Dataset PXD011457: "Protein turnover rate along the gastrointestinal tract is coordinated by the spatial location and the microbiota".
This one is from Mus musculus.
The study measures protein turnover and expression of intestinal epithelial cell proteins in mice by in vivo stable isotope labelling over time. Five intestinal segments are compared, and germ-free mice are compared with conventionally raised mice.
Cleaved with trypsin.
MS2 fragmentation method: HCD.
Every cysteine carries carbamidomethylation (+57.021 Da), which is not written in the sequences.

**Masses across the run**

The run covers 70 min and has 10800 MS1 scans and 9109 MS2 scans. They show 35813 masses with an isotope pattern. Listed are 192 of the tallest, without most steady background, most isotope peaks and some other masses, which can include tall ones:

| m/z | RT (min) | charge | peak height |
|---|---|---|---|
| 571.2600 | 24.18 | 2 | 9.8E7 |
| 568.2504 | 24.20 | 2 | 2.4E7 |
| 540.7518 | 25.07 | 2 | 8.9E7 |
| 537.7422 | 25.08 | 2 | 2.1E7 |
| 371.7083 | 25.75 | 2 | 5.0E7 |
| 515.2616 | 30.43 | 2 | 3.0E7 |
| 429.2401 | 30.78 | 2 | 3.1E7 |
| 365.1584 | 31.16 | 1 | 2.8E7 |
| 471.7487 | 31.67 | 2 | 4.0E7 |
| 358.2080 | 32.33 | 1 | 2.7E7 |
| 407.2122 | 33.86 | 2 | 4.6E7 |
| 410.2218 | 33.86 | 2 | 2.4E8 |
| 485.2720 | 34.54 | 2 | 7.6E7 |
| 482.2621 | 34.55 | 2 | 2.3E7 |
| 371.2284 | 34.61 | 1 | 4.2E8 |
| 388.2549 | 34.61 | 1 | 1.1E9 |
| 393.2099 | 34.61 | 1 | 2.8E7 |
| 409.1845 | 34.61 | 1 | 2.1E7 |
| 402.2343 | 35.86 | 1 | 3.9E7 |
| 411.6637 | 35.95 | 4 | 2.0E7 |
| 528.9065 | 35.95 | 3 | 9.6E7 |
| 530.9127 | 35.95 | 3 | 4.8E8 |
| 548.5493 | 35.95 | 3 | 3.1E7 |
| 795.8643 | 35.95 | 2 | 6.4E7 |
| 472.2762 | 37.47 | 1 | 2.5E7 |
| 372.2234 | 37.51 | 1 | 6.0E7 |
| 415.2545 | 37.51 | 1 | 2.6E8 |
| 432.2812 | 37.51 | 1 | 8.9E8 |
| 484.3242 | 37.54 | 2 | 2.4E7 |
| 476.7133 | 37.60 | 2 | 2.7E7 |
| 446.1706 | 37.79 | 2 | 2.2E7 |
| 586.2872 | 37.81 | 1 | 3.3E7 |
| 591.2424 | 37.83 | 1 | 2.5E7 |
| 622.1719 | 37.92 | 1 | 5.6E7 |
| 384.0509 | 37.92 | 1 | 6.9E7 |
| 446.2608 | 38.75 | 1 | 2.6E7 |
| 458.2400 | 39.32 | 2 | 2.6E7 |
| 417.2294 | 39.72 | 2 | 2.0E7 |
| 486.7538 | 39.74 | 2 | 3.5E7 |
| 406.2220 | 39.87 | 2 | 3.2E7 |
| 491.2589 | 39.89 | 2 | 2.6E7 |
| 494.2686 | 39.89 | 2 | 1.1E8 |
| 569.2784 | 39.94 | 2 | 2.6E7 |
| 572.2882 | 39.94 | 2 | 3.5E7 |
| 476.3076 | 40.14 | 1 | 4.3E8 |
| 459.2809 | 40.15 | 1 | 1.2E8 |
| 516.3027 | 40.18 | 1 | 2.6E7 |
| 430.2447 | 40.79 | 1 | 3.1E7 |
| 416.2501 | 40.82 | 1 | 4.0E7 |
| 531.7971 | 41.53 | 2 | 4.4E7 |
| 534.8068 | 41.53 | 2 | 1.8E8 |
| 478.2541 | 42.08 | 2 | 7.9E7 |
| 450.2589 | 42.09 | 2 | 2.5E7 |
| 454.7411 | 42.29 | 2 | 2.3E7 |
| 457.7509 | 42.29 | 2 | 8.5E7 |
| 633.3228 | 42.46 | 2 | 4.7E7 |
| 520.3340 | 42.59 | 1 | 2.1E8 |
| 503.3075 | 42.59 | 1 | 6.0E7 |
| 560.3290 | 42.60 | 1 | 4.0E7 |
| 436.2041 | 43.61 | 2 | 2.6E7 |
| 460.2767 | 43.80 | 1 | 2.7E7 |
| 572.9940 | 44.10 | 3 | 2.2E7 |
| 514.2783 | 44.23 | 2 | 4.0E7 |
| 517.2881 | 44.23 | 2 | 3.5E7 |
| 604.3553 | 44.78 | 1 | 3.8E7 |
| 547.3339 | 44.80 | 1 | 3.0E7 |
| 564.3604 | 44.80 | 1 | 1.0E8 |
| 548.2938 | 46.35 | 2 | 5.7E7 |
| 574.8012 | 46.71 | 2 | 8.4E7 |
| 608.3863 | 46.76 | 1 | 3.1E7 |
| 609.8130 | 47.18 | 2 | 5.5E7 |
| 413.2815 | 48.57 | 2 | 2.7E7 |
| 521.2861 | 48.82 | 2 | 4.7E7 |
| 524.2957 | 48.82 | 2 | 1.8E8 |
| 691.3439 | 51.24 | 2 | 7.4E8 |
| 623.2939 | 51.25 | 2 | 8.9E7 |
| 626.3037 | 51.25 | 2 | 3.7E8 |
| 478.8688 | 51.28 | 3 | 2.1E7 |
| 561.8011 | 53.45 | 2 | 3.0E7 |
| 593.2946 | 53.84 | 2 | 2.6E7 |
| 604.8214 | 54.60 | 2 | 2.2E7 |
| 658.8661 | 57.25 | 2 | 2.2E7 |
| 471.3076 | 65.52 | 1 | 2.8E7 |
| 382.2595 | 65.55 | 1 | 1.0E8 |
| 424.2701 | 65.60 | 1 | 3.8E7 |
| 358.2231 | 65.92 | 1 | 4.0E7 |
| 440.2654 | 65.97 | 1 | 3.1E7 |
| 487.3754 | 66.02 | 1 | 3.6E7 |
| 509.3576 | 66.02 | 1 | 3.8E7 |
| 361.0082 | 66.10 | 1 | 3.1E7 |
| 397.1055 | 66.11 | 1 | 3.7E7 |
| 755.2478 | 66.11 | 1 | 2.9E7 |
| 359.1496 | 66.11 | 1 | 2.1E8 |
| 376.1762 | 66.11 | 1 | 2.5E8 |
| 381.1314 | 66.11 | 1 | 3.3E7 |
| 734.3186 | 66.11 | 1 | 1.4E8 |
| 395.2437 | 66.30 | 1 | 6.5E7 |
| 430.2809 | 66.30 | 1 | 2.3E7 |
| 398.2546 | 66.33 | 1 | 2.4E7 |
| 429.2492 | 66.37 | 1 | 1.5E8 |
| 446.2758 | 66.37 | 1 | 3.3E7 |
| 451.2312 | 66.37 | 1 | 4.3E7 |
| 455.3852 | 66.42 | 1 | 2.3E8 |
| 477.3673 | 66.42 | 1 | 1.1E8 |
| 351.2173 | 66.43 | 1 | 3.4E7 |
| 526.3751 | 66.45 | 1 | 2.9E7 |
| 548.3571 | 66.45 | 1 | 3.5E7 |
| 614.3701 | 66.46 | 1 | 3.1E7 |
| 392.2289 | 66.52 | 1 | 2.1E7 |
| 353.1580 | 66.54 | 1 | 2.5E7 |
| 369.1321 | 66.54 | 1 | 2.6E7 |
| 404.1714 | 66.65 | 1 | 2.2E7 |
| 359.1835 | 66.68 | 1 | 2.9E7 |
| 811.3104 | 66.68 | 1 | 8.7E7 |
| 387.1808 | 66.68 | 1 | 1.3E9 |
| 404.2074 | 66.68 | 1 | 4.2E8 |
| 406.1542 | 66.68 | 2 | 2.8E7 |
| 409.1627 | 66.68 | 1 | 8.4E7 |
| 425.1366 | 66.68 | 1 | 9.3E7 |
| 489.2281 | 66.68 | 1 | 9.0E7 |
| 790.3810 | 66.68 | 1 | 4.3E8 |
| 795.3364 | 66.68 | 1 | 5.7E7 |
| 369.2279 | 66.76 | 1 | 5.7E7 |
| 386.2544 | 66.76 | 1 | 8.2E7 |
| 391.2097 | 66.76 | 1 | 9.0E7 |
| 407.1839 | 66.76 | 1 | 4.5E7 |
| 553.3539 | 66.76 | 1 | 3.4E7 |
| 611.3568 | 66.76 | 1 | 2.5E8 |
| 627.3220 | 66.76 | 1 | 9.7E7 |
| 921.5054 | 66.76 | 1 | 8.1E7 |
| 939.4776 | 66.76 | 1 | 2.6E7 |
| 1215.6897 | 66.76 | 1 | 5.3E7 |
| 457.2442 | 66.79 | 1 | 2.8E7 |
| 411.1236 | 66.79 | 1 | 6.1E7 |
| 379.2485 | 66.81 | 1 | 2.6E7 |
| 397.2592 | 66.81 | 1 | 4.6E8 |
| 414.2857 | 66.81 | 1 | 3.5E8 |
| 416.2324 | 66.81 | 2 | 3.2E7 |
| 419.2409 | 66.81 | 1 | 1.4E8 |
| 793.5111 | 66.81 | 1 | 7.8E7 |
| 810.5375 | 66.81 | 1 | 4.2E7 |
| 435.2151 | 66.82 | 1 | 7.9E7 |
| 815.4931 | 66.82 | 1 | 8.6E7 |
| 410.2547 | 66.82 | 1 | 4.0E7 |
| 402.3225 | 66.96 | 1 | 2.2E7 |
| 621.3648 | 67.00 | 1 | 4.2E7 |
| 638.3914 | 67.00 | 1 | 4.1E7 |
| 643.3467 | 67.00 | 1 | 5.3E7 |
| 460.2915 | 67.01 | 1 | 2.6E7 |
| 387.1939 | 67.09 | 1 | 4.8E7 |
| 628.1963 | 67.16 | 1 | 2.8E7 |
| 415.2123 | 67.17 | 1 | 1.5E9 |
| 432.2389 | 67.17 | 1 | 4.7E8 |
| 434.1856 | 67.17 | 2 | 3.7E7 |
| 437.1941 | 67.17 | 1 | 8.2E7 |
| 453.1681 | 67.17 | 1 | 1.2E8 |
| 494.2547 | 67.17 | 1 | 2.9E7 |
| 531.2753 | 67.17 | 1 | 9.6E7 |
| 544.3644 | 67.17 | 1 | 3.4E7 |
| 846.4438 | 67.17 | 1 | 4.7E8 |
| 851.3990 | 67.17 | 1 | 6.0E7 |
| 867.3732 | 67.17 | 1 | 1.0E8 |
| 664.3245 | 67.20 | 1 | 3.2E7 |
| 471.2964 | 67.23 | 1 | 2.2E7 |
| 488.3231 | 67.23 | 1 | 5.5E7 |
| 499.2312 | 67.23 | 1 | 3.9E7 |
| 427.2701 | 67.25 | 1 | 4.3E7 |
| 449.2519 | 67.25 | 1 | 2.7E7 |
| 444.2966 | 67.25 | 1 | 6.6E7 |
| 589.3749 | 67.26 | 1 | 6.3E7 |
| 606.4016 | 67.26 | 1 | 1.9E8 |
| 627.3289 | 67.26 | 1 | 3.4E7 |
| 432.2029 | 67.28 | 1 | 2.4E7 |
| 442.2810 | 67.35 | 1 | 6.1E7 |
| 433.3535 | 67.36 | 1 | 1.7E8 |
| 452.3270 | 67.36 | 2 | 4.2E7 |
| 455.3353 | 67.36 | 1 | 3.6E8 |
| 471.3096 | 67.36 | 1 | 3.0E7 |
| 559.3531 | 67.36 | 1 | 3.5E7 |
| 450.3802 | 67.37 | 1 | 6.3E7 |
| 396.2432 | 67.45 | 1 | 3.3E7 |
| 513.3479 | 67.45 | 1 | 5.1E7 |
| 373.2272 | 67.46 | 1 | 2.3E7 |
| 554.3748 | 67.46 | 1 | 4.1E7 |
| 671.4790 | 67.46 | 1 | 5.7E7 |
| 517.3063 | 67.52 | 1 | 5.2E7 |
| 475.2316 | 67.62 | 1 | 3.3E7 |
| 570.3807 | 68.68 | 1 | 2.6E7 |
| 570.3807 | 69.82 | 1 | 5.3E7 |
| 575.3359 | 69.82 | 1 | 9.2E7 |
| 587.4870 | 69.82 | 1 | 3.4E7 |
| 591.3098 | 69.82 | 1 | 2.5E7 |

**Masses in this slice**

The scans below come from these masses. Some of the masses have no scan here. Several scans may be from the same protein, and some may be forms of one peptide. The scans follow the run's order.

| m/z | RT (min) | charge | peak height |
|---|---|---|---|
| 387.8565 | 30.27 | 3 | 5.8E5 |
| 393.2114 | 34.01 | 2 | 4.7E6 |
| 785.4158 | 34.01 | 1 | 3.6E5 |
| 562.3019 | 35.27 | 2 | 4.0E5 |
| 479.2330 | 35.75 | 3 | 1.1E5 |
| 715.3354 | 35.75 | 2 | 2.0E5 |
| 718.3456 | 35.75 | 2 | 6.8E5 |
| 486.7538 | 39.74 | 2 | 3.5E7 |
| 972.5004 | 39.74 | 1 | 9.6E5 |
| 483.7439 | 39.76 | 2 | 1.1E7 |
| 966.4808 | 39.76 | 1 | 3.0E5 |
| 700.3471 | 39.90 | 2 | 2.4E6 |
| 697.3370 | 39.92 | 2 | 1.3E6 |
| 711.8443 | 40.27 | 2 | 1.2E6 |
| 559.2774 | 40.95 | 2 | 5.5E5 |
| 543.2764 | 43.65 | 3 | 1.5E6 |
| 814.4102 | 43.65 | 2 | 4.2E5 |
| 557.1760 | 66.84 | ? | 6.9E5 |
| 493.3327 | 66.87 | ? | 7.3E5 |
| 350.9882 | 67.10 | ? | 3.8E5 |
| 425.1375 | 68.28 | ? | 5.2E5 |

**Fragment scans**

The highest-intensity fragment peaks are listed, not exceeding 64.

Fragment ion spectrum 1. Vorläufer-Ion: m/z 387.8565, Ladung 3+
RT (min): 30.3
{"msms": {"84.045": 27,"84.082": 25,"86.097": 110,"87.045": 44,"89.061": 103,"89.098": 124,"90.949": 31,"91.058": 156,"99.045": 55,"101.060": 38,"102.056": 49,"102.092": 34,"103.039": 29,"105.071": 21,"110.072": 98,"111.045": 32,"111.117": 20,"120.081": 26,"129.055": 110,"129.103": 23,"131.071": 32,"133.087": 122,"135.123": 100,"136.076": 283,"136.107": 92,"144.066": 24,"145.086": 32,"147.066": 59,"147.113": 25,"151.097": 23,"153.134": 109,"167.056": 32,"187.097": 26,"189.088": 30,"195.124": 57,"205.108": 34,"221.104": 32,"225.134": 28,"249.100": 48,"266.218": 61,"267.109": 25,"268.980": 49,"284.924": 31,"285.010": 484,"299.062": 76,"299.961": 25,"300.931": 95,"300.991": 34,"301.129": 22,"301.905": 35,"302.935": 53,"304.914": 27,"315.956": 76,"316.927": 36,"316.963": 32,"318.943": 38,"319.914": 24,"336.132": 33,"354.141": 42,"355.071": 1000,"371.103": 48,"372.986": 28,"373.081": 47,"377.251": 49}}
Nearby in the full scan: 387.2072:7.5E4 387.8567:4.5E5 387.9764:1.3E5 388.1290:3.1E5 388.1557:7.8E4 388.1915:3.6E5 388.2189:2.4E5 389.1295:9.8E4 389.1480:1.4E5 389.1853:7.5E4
Best hit: not identified

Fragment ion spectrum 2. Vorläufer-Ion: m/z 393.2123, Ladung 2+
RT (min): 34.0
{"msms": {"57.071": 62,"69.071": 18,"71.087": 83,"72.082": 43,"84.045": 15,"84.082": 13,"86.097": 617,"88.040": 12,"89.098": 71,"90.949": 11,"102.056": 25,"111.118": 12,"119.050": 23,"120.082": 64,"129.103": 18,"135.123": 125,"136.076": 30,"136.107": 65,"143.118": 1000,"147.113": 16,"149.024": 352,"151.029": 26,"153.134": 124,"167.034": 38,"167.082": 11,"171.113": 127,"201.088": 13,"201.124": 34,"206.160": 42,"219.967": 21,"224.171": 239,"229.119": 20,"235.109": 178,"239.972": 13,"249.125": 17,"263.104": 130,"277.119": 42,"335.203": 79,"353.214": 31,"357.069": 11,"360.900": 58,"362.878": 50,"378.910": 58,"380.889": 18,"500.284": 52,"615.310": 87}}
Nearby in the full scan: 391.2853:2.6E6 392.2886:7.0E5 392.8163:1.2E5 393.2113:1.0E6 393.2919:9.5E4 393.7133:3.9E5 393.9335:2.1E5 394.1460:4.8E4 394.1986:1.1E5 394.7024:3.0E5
Best hit: GLDFEAK(+6.02)
Chance of being right: 99%
Alternatives: none close
Protein: Cadherin-1 (Cdh1, P09803)
Fragment matches: 84.045 [imm. E-H2O] | 86.097 [imm. L/I] | 88.040 [imm. D] | 102.056 [imm. E] | 120.082 [imm. F] | 135.123 [y_1-H2O] | 136.107 [y_1-NH3] | 143.118 [a_2] | 153.134 [y_1] | 171.113 [b_2] | 201.088 [EA internal] | 201.124 [LD-CO internal] | 206.160 [y_2-H2O] | 224.171 [y_2] | 229.119 [LD internal] | 235.109 [DF-CO internal] | 249.125 [FE-CO internal] | 263.104 [DF internal] | 277.119 [FE internal] | 335.203 [y_3-H2O] | 353.214 [y_3] | 500.284 [y_4] | 615.310 [y_5]

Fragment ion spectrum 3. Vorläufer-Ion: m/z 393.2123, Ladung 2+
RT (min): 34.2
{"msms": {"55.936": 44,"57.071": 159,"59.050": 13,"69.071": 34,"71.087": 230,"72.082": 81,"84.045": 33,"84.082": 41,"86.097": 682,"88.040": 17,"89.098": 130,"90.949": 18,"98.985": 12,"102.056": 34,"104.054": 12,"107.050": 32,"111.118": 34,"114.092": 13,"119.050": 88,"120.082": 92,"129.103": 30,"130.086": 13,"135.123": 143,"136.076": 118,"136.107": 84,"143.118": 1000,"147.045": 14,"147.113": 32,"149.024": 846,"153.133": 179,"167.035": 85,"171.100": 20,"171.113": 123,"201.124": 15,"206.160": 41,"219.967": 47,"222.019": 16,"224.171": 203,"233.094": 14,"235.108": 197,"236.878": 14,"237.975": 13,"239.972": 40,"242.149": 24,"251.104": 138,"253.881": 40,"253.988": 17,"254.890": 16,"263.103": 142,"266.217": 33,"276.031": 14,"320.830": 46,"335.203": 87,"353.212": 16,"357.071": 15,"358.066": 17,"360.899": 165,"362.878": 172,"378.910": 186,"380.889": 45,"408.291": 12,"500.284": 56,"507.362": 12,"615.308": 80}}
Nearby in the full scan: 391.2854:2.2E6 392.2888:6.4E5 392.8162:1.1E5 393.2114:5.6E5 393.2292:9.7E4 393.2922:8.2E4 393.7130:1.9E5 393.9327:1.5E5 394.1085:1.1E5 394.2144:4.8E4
The same precursor as scan 2 and at about the same time. Shared peaks include scan 2's b_2, y_1, y_2, y_3, y_4 and y_5.
Best hit: GLDFEAK(+6.02)
Chance of being right: 99%
Alternatives: none close
Protein: Cadherin-1 (Cdh1, P09803)
Fragment matches: 84.045 [imm. E-H2O] | 86.097 [imm. L/I] | 88.040 [imm. D] | 102.056 [imm. E] | 120.082 [imm. F] | 135.123 [y_1-H2O] | 136.107 [y_1-NH3] | 143.118 [a_2] | 153.133 [y_1] | 171.113 [b_2] | 206.160 [y_2-H2O] | 224.171 [y_2] | 235.108 [DF-CO internal] | 263.103 [DF internal] | 335.203 [y_3-H2O] | 353.212 [y_3] | 500.284 [y_4] | 615.308 [y_5]

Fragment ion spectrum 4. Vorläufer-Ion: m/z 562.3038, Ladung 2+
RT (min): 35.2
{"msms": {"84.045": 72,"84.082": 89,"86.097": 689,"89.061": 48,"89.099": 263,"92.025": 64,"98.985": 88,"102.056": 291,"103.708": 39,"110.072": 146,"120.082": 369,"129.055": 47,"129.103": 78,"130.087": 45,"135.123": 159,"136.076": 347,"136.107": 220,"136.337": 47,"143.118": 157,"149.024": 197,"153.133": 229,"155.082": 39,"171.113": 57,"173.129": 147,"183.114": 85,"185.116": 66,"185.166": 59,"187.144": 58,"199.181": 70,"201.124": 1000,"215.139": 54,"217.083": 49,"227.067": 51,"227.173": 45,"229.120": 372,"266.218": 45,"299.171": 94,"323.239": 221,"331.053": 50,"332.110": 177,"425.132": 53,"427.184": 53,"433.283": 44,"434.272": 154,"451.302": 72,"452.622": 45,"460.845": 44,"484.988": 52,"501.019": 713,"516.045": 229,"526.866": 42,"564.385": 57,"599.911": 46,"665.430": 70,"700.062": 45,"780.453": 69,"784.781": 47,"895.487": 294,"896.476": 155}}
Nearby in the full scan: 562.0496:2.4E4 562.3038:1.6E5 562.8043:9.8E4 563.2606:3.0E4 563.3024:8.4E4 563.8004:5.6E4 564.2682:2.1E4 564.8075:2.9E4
Best hit: VEDDTLQGLK(+6.02)
Chance of being right: 99%
Alternatives: none close
Protein: Very long-chain specific acyl-CoA dehydrogenase, mitochondrial (Acadvl, P50544)
Fragment matches: 84.045 [imm. E-H2O] | 86.097 [imm. L/I] | 102.056 [imm. E] | 135.123 [y_1-H2O] | 136.107 [y_1-NH3] | 143.118 [GL-CO internal] | 153.133 [y_1] | 171.113 [GL internal] | 187.144 [TL-CO internal] | 201.124 [a_2] | 215.139 [TL internal] | 217.083 [DT internal] | 229.120 [b_2] | 266.218 [y_2] | 299.171 [LQG internal] | 323.239 [y_3] | 332.110 [DDT internal] | 434.272 [y_4-NH3] | 451.302 [y_4] | 564.385 [y_5] | 665.430 [y_6] | 780.453 [y_7] | 895.487 [y_8]

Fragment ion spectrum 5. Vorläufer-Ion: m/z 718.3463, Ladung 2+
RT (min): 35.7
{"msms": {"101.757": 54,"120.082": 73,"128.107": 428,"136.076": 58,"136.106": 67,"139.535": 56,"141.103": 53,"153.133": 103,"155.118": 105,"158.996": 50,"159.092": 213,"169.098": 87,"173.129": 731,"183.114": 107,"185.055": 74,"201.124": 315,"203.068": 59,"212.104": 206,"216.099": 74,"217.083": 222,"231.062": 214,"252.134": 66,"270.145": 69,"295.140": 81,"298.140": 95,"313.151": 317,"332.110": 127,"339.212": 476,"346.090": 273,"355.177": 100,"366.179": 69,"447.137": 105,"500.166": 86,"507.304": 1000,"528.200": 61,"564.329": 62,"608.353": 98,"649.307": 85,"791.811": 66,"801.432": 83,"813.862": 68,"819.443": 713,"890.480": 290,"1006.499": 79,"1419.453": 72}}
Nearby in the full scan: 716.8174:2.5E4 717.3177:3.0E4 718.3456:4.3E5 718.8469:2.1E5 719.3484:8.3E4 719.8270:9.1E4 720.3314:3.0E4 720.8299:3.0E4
Best hit: VTDDDAPNTPAWK(+6.02)
Chance of being right: 99%
Alternatives: none close
Protein: Cadherin-1 (Cdh1, P09803)
Fragment matches: 136.106 [y_1-NH3] | 141.103 [AP-CO internal] | 153.133 [y_1] | 159.092 [imm. W] | 169.098 [AP internal] | 173.129 [a_2] | 183.114 [b_2-H2O] | 201.124 [b_2] | 203.068 [DD-CO internal] | 212.104 [PN internal] | 216.099 [NT internal] | 217.083 [TD internal] | 231.062 [DD internal] | 252.134 [TPA-H2O internal] | 270.145 [TPA internal] | 295.140 [PNT-H2O internal] | 298.140 [b_3-H2O] | 313.151 [PNT internal] | 332.110 [TDD internal] | 339.212 [y_2] | 346.090 [DDD internal] | 355.177 [PAW internal] | 447.137 [TDDD internal] | 507.304 [y_4] | 528.200 [b_5-H2O] | 608.353 [y_5] | 801.432 [y_7-H2O] | 819.443 [y_7] | 890.480 [y_8]

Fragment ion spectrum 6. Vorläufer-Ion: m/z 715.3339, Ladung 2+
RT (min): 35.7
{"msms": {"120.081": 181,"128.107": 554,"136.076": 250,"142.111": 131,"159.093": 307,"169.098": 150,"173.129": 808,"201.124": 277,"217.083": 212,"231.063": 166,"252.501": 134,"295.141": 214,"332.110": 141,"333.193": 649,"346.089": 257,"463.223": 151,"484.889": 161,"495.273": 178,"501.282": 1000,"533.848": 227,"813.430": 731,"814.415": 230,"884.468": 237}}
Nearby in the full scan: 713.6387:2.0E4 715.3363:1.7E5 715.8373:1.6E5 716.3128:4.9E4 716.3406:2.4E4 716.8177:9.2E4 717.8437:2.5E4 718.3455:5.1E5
Compared with scan 5, the neutral mass is about 6.02 Da lighter. Recurring here: scan 5's b_2. Shifted by that mass: that scan's y_2 to 333.193, y_4 to 501.282, y_7 to 813.430, y_8 to 884.468.
Best hit: VTDDDAPNTPAWK
Chance of being right: 90%
Alternatives: none close
Protein: Cadherin-1 (Cdh1, P09803)
Fragment matches: 159.093 [imm. W] | 169.098 [AP internal] | 173.129 [a_2] | 201.124 [b_2] | 217.083 [TD internal] | 231.063 [DD internal] | 332.110 [TDD internal] | 333.193 [y_2] | 346.089 [DDD internal] | 501.282 [y_4] | 813.430 [y_7] | 884.468 [y_8]

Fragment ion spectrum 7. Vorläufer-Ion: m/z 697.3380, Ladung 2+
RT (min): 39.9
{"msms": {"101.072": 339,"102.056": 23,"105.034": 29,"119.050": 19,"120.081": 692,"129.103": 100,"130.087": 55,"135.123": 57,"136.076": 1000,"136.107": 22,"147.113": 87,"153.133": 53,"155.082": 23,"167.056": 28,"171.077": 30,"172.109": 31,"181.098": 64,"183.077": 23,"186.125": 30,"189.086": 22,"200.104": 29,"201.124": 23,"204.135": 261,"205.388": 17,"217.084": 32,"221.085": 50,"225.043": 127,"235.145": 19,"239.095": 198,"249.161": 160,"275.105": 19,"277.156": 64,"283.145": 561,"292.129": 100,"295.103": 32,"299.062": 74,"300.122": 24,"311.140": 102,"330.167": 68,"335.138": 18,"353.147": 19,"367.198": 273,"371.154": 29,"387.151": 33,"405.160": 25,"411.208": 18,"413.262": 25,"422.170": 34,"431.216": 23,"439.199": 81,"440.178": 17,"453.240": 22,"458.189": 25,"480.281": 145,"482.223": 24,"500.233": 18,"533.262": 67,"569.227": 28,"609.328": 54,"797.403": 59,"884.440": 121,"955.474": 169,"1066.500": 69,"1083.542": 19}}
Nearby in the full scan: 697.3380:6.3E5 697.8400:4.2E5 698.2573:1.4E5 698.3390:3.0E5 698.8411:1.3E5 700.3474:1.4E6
Best hit: FYQASTSELYGK
Chance of being right: 99%
Alternatives: none close
Protein: GDP-mannose 4,6 dehydratase (Gmds, Q8K0C9)
Fragment matches: 101.072 [imm. Q] | 102.056 [imm. E] | 120.081 [imm. F] | 129.103 [y_1-H2O] | 130.087 [y_1-NH3] | 136.076 [imm. Y] | 147.113 [y_1] | 171.077 [ST-H2O internal] | 172.109 [QA-CO internal] | 186.125 [y_2-H2O] | 189.086 [ST internal] | 200.104 [QA internal] | 204.135 [y_2] | 217.084 [SE internal] | 249.161 [LY-CO internal] | 277.156 [LY internal] | 283.145 [a_2] | 292.129 [YQ internal] | 311.140 [b_2] | 330.167 [SEL internal] | 367.198 [y_3] | 405.160 [STSE internal] | 411.208 [a_3] | 422.170 [b_3-NH3] | 431.216 [TSEL internal] | 439.199 [b_3] | 480.281 [y_4] | 533.262 [y_10-H2O^2] | 609.328 [y_5] | 797.403 [y_7] | 884.440 [y_8] | 955.474 [y_9] | 1066.500 [y_10-NH3] | 1083.542 [y_10]

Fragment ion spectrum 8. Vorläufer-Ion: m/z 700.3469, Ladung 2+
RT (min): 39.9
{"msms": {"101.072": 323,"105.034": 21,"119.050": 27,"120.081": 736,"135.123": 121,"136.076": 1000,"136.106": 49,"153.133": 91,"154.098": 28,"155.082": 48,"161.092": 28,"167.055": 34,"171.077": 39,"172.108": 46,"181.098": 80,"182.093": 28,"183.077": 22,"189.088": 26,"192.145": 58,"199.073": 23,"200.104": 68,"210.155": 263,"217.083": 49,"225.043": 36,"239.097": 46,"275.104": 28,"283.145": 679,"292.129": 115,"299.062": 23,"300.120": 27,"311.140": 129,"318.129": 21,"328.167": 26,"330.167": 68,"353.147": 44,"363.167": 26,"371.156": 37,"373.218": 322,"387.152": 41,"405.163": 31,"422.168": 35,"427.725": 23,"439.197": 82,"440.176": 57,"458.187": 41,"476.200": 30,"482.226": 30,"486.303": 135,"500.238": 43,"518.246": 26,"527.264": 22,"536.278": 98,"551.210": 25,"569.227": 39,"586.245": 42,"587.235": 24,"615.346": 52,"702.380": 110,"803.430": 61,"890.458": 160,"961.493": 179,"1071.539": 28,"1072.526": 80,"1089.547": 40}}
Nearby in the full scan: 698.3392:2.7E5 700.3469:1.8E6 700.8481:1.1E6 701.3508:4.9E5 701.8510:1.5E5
Relative to scan 7, this peptide measures about 6.02 Da heavier. Shared peaks include scan 7's b_2 and b_3. Moved by the same mass: scan 7's y_1 to 153.133, y_2 to 210.155, y_3 to 373.218, y_4 to 486.303, y_5 to 615.346.
Best hit: FYQASTSELYGK(+6.02)
Chance of being right: 99%
Alternatives: none close
Protein: GDP-mannose 4,6 dehydratase (Gmds, Q8K0C9)
Fragment matches: 101.072 [imm. Q] | 120.081 [imm. F] | 135.123 [y_1-H2O] | 136.076 [imm. Y] | 136.106 [y_1-NH3] | 153.133 [y_1] | 161.092 [ST-CO internal] | 171.077 [ST-H2O internal] | 172.108 [QA-CO internal] | 189.088 [ST internal] | 192.145 [y_2-H2O] | 199.073 [SE-H2O internal] | 200.104 [QA internal] | 210.155 [y_2] | 217.083 [SE internal] | 283.145 [a_2] | 292.129 [YQ internal] | 300.120 [TSE-H2O internal] | 311.140 [b_2] | 318.129 [TSE internal] | 330.167 [SEL internal] | 363.167 [YQA internal] | 373.218 [y_3] | 405.163 [STSE internal] | 422.168 [b_3-NH3] | 439.197 [b_3] | 486.303 [y_4] | 536.278 [y_10-H2O^2] | 615.346 [y_5] | 702.380 [y_6] | 803.430 [y_7] | 890.458 [y_8] | 961.493 [y_9] | 1071.539 [y_10-H2O] | 1072.526 [y_10-NH3] | 1089.547 [y_10]

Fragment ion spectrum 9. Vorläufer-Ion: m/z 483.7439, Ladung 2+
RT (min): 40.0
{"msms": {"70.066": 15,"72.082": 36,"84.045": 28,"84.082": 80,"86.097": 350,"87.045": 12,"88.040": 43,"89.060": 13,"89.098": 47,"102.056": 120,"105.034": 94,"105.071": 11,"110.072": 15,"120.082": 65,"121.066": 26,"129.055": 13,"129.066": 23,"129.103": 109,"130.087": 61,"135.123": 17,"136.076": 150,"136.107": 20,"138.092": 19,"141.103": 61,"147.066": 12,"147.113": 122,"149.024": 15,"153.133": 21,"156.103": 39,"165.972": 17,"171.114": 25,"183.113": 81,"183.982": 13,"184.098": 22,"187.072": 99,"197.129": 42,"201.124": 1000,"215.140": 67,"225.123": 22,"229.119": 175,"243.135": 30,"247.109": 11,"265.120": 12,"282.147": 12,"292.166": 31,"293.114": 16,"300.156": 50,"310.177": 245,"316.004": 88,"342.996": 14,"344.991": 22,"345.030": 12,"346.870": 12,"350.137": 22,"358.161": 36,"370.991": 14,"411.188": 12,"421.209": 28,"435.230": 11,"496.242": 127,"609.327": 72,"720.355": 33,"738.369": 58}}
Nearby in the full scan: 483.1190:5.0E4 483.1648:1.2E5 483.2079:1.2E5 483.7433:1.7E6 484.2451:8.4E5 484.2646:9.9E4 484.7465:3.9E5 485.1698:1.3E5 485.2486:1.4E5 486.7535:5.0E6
Best hit: DLEIGEYK
Chance of being right: 95%
Alternatives: none close
Protein: Cadherin-1 (Cdh1, P09803)
Fragment matches: 84.045 [imm. E-H2O] | 84.082 [imm. K-NH3] | 86.097 [imm. L/I] | 88.040 [a_1] | 102.056 [imm. E] | 129.103 [y_1-H2O] | 130.087 [y_1-NH3] | 136.076 [imm. Y] | 147.113 [y_1] | 171.114 [IG internal] | 187.072 [GE internal] | 201.124 [a_2] | 215.140 [LE-CO internal] | 225.123 [LE-H2O internal] | 229.119 [b_2] | 243.135 [LE internal] | 265.120 [EY-CO internal] | 282.147 [EIG-H2O internal] | 292.166 [y_2-H2O] | 293.114 [EY internal] | 300.156 [EIG internal] | 310.177 [y_2] | 350.137 [GEY internal] | 358.161 [b_3] | 421.209 [y_3-H2O] | 496.242 [y_4] | 609.327 [y_5] | 720.355 [y_6-H2O] | 738.369 [y_6]

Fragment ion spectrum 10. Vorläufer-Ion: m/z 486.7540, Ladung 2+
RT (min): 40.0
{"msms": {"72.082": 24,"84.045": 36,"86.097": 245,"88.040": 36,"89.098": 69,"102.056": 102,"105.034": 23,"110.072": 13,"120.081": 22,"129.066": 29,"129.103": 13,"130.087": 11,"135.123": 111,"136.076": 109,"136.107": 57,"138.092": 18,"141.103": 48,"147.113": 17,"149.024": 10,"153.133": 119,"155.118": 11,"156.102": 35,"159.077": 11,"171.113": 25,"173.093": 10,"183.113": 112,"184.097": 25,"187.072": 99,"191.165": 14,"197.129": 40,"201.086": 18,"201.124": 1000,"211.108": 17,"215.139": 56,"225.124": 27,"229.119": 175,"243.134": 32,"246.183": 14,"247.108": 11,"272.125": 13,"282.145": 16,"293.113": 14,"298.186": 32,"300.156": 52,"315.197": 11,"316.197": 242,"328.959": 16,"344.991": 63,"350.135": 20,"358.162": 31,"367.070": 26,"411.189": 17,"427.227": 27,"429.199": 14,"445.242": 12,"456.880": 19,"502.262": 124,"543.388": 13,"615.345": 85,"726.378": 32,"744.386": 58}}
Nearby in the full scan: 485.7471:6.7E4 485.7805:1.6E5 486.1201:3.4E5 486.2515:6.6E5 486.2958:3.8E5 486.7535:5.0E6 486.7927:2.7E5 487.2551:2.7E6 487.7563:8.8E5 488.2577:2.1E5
Compared with scan 9, this peptide measures about 6.02 Da heavier. The peaks in common include that scan's b_2 and b_3. Shifted by that mass: that scan's y_1 to 153.133, y_2 to 316.197, y_4 to 502.262, y_5 to 615.345, y_6 to 744.386.
Best hit: DLEIGEYK(+6.02)
Chance of being right: 99%
Alternatives: none close
Protein: Cadherin-1 (Cdh1, P09803)
Fragment matches: 84.045 [imm. E-H2O] | 86.097 [imm. L/I] | 88.040 [a_1] | 102.056 [imm. E] | 135.123 [y_1-H2O] | 136.076 [imm. Y] | 136.107 [y_1-NH3] | 153.133 [y_1] | 159.077 [GE-CO internal] | 171.113 [IG internal] | 187.072 [GE internal] | 201.124 [a_2] | 211.108 [b_2-H2O] | 215.139 [LE-CO internal] | 225.124 [LE-H2O internal] | 229.119 [b_2] | 243.134 [LE internal] | 282.145 [EIG-H2O internal] | 293.113 [EY internal] | 298.186 [y_2-H2O] | 300.156 [EIG internal] | 316.197 [y_2] | 350.135 [GEY internal] | 358.162 [b_3] | 427.227 [y_3-H2O] | 429.199 [EIGE internal] | 445.242 [y_3] | 502.262 [y_4] | 615.345 [y_5] | 726.378 [y_6-H2O] | 744.386 [y_6]

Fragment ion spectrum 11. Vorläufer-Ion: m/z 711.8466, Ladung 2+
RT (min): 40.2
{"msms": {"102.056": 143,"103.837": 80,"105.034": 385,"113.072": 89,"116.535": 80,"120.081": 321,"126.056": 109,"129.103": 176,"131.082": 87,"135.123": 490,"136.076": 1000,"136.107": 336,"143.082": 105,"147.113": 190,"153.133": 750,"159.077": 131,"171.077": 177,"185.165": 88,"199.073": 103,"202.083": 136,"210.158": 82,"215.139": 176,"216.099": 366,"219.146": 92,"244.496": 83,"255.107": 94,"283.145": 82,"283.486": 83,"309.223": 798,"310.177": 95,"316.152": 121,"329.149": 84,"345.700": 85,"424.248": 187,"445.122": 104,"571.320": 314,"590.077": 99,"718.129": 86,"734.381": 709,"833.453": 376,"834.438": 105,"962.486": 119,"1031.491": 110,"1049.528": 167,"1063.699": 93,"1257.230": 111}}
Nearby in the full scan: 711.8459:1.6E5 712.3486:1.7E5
Best hit: ASNTSEVYFDGVK(+6.02)
Chance of being right: 99%
Alternatives: none close
Protein: Very long-chain specific acyl-CoA dehydrogenase, mitochondrial (Acadvl, P50544)
Fragment matches: 102.056 [imm. E] | 120.081 [imm. F] | 131.082 [a_2] | 135.123 [y_1-H2O] | 136.076 [imm. Y] | 136.107 [y_1-NH3] | 153.133 [y_1] | 159.077 [b_2] | 202.083 [SN internal] | 216.099 [NT internal] | 255.107 [b_3-H2O] | 309.223 [y_3] | 316.152 [SEV internal] | 424.248 [y_4] | 571.320 [y_5] | 734.381 [y_6] | 833.453 [y_7] | 962.486 [y_8] | 1049.528 [y_9]

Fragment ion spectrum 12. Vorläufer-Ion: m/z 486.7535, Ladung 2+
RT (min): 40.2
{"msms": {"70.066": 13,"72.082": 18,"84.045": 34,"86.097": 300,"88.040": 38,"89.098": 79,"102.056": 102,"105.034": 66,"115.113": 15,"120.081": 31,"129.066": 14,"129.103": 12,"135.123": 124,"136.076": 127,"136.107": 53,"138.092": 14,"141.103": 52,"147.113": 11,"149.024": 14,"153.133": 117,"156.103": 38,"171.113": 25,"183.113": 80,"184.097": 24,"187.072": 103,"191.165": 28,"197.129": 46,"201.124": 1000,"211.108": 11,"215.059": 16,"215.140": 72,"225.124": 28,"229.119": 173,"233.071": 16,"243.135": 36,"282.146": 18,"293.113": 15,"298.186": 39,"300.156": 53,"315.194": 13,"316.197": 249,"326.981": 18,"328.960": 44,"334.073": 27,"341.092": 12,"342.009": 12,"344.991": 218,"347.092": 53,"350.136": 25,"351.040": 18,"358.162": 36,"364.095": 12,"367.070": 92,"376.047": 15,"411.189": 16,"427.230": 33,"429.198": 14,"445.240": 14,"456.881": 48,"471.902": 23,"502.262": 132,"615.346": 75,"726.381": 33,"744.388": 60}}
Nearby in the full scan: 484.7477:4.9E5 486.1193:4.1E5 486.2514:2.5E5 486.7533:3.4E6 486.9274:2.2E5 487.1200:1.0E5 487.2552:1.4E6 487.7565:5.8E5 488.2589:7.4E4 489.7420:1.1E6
The same precursor as scan 10 and at about the same time. The peaks in common include that scan's b_2, b_3, y_1, y_2, y_3, y_4, y_5 and y_6.
Best hit: DLEIGEYK(+6.02)
Chance of being right: 99%
Alternatives: none close
Protein: Cadherin-1 (Cdh1, P09803)
Fragment matches: 84.045 [imm. E-H2O] | 86.097 [imm. L/I] | 88.040 [a_1] | 102.056 [imm. E] | 135.123 [y_1-H2O] | 136.076 [imm. Y] | 136.107 [y_1-NH3] | 153.133 [y_1] | 171.113 [IG internal] | 187.072 [GE internal] | 201.124 [a_2] | 211.108 [b_2-H2O] | 215.140 [LE-CO internal] | 225.124 [LE-H2O internal] | 229.119 [b_2] | 243.135 [LE internal] | 282.146 [EIG-H2O internal] | 293.113 [EY internal] | 298.186 [y_2-H2O] | 300.156 [EIG internal] | 316.197 [y_2] | 350.136 [GEY internal] | 358.162 [b_3] | 427.230 [y_3-H2O] | 429.198 [EIGE internal] | 445.240 [y_3] | 502.262 [y_4] | 615.346 [y_5] | 726.381 [y_6-H2O] | 744.388 [y_6]

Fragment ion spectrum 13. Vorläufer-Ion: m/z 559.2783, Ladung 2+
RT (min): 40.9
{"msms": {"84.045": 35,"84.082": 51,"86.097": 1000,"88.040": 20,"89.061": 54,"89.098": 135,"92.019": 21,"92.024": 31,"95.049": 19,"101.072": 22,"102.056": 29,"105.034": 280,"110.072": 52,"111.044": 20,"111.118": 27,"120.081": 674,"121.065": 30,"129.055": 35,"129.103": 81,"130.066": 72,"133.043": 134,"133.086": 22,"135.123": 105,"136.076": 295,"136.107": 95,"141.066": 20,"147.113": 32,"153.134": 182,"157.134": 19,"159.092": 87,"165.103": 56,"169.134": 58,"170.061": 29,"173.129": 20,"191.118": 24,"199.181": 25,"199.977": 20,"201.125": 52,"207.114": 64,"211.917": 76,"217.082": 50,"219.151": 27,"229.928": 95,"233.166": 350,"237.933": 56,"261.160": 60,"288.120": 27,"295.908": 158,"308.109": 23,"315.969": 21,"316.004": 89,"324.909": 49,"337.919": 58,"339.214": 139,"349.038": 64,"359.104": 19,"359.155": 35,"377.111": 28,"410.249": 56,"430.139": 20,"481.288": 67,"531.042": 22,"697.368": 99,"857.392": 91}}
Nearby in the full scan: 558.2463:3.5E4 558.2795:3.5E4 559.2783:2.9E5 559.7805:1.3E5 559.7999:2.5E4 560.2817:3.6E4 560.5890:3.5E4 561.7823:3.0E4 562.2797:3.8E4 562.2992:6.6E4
Best hit: IFCSEAAWK(+6.02)
Chance of being right: 99%
Alternatives: none close
Protein: Very long-chain specific acyl-CoA dehydrogenase, mitochondrial (Acadvl, P50544)
Fragment matches: 84.045 [imm. E-H2O] | 86.097 [imm. L/I] | 102.056 [imm. E] | 120.081 [imm. F] | 133.043 [imm. C(cam)] | 135.123 [y_1-H2O] | 136.107 [y_1-NH3] | 153.134 [y_1] | 159.092 [imm. W] | 217.082 [SE internal] | 233.166 [a_2] | 261.160 [b_2] | 288.120 [SEA internal] | 308.109 [FC internal] | 339.214 [y_2] | 359.104 [CSE-H2O internal] | 359.155 [SEAA internal] | 377.111 [CSE internal] | 410.249 [y_3] | 481.288 [y_4] | 697.368 [y_6] | 857.392 [y_7]

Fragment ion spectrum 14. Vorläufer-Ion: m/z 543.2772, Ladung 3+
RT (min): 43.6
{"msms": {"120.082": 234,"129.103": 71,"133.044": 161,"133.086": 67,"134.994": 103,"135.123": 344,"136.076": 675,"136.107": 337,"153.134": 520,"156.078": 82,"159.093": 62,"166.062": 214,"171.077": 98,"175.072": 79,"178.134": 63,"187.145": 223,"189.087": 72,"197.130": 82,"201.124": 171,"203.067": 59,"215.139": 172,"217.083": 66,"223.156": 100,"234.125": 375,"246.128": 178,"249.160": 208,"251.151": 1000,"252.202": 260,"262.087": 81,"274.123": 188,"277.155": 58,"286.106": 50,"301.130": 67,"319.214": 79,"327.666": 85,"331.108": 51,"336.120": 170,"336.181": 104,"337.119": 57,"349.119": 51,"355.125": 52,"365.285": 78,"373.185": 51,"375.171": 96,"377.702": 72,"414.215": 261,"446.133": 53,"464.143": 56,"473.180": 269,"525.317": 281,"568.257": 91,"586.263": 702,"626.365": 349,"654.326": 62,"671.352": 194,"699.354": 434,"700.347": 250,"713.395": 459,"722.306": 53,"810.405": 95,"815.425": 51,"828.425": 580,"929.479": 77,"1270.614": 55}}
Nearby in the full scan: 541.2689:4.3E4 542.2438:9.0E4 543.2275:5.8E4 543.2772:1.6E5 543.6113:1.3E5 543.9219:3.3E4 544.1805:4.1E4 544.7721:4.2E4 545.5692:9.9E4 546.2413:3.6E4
Best hit: LHYGDLTDSTCLVK(+6.02)
Chance of being right: 99%
Alternatives: none close
Protein: GDP-mannose 4,6 dehydratase (Gmds, Q8K0C9)
Fragment matches: 133.044 [imm. C(cam)] | 135.123 [y_1-H2O] | 136.076 [imm. Y] | 136.107 [y_1-NH3] | 153.134 [y_1] | 171.077 [ST-H2O internal] | 175.072 [DS-CO internal] | 187.145 [LT-CO internal] | 189.087 [ST internal] | 197.130 [LT-H2O internal] | 203.067 [DS internal] | 215.139 [LT internal] | 217.083 [TD internal] | 223.156 [a_2] | 246.128 [CL-CO internal] | 251.151 [b_2] | 252.202 [y_2] | 262.087 [TC internal] | 274.123 [CL internal] | 301.130 [HY internal] | 331.108 [STC-H2O internal] | 336.120 [YGD internal] | 349.119 [STC internal] | 365.285 [y_3] | 375.171 [TCL internal] | 414.215 [b_3] | 464.143 [DSTC internal] | 473.180 [HYGD internal] | 525.317 [y_4] | 568.257 [b_5-H2O] | 586.263 [b_5] | 626.365 [y_5] | 671.352 [a_6] | 699.354 [b_6] | 713.395 [y_6] | 828.425 [y_7] | 929.479 [y_8]

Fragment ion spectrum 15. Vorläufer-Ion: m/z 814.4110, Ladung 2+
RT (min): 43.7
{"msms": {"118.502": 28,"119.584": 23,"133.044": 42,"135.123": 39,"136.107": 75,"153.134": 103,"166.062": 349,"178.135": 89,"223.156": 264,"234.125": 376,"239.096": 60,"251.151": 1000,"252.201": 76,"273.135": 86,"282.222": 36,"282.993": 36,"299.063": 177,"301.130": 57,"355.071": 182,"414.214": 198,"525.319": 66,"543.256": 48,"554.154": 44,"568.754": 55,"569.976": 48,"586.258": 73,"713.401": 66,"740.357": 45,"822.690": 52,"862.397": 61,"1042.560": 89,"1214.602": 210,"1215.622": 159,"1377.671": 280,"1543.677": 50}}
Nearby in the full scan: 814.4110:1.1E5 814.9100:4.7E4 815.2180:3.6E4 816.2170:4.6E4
The same neutral mass as scan 14, at another charge and at about the same time. Shared peaks include scan 14's b_2, b_3, b_5, y_1, y_2, y_4 and y_6.
Best hit: LHYGDLTDSTCLVK(+6.02)
Chance of being right: 99%
Alternatives: none close
Protein: GDP-mannose 4,6 dehydratase (Gmds, Q8K0C9)
Fragment matches: 133.044 [imm. C(cam)] | 135.123 [y_1-H2O] | 136.107 [y_1-NH3] | 153.134 [y_1] | 223.156 [a_2] | 251.151 [b_2] | 252.201 [y_2] | 273.135 [HY-CO internal] | 301.130 [HY internal] | 414.214 [b_3] | 525.319 [y_4] | 543.256 [b_10-H2O^2] | 586.258 [b_5] | 713.401 [y_6] | 1042.560 [y_9] | 1214.602 [y_11] | 1377.671 [y_12]

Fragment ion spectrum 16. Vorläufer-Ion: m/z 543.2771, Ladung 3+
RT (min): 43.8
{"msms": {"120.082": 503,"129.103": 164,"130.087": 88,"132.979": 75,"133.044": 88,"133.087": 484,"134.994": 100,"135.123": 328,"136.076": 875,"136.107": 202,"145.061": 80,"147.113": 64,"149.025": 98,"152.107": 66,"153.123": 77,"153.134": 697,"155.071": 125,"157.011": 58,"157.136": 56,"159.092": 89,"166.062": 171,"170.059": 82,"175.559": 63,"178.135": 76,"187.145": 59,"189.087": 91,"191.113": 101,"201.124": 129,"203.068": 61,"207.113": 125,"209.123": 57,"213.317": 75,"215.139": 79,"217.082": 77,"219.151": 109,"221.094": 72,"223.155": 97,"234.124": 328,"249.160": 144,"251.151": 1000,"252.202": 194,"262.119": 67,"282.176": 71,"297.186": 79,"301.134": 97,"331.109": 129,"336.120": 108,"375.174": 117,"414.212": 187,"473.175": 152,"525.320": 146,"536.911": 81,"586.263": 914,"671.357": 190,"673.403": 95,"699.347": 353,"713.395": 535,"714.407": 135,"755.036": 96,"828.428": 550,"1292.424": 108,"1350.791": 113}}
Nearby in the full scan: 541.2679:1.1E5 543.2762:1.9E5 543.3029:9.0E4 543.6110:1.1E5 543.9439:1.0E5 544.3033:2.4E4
Same precursor as scan 14 and at about the same time. The peaks in common include scan 14's b_3, b_5, b_6, y_1, y_2, y_4, y_6 and y_7.
Best hit: LHYGDLTDSTCLVK(+6.02)
Chance of being right: 99%
Alternatives: none close
Protein: GDP-mannose 4,6 dehydratase (Gmds, Q8K0C9)
Fragment matches: 133.044 [imm. C(cam)] | 135.123 [y_1-H2O] | 136.076 [imm. Y] | 136.107 [y_1-NH3] | 153.134 [y_1] | 187.145 [LT-CO internal] | 189.087 [ST internal] | 203.068 [DS internal] | 215.139 [LT internal] | 217.082 [TD internal] | 221.094 [YG internal] | 223.155 [a_2] | 251.151 [b_2] | 252.202 [y_2] | 336.120 [YGD internal] | 414.212 [b_3] | 525.320 [y_4] | 586.263 [b_5] | 671.357 [a_6] | 699.347 [b_6] | 713.395 [y_6] | 828.428 [y_7]

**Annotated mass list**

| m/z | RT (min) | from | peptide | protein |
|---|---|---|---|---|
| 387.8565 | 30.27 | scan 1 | unknown | - |
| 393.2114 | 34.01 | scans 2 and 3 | GLDFEAK(+6.02) | Cdh1 |
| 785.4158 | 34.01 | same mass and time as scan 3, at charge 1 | GLDFEAK(+6.02) | Cdh1 |
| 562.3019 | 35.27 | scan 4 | VEDDTLQGLK(+6.02) | Acadvl |
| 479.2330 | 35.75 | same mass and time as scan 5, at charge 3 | VTDDDAPNTPAWK(+6.02) | Cdh1 |
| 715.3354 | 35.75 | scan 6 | VTDDDAPNTPAWK | Cdh1 |
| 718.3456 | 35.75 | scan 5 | VTDDDAPNTPAWK(+6.02) | Cdh1 |
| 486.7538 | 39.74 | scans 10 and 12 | DLEIGEYK(+6.02) | Cdh1 |
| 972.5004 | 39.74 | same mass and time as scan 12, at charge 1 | DLEIGEYK(+6.02) | Cdh1 |
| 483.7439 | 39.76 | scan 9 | DLEIGEYK | Cdh1 |
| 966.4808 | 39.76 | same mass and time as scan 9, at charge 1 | DLEIGEYK | Cdh1 |
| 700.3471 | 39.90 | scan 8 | FYQASTSELYGK(+6.02) | Gmds |
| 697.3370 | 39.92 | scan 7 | FYQASTSELYGK | Gmds |
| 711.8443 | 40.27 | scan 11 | ASNTSEVYFDGVK(+6.02) | Acadvl |
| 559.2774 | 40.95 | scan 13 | IFCSEAAWK(+6.02) | Acadvl |
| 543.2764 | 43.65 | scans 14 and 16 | LHYGDLTDSTCLVK(+6.02) | Gmds |
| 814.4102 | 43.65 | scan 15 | LHYGDLTDSTCLVK(+6.02) | Gmds |
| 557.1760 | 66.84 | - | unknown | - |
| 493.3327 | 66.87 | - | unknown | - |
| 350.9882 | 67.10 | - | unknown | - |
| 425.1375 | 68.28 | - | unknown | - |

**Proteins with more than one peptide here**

- Scans 2, 3, 5, 6, 9, 10 and 12: 3 peptides of Cadherin-1 (Cdh1, P09803). These scans cover residues 400-412, 443-449 and 659-666 of its 884 residues.
- Scans 4, 11 and 13: 3 peptides of Very long-chain specific acyl-CoA dehydrogenase, mitochondrial (Acadvl, P50544). These scans cover residues 129-138, 305-317 and 421-429 of its 656 residues.
- Scans 7, 8, 14, 15 and 16: 2 peptides of GDP-mannose 4,6 dehydratase (Gmds, Q8K0C9). These scans cover residues 82-95 and 150-161 of its 372 residues.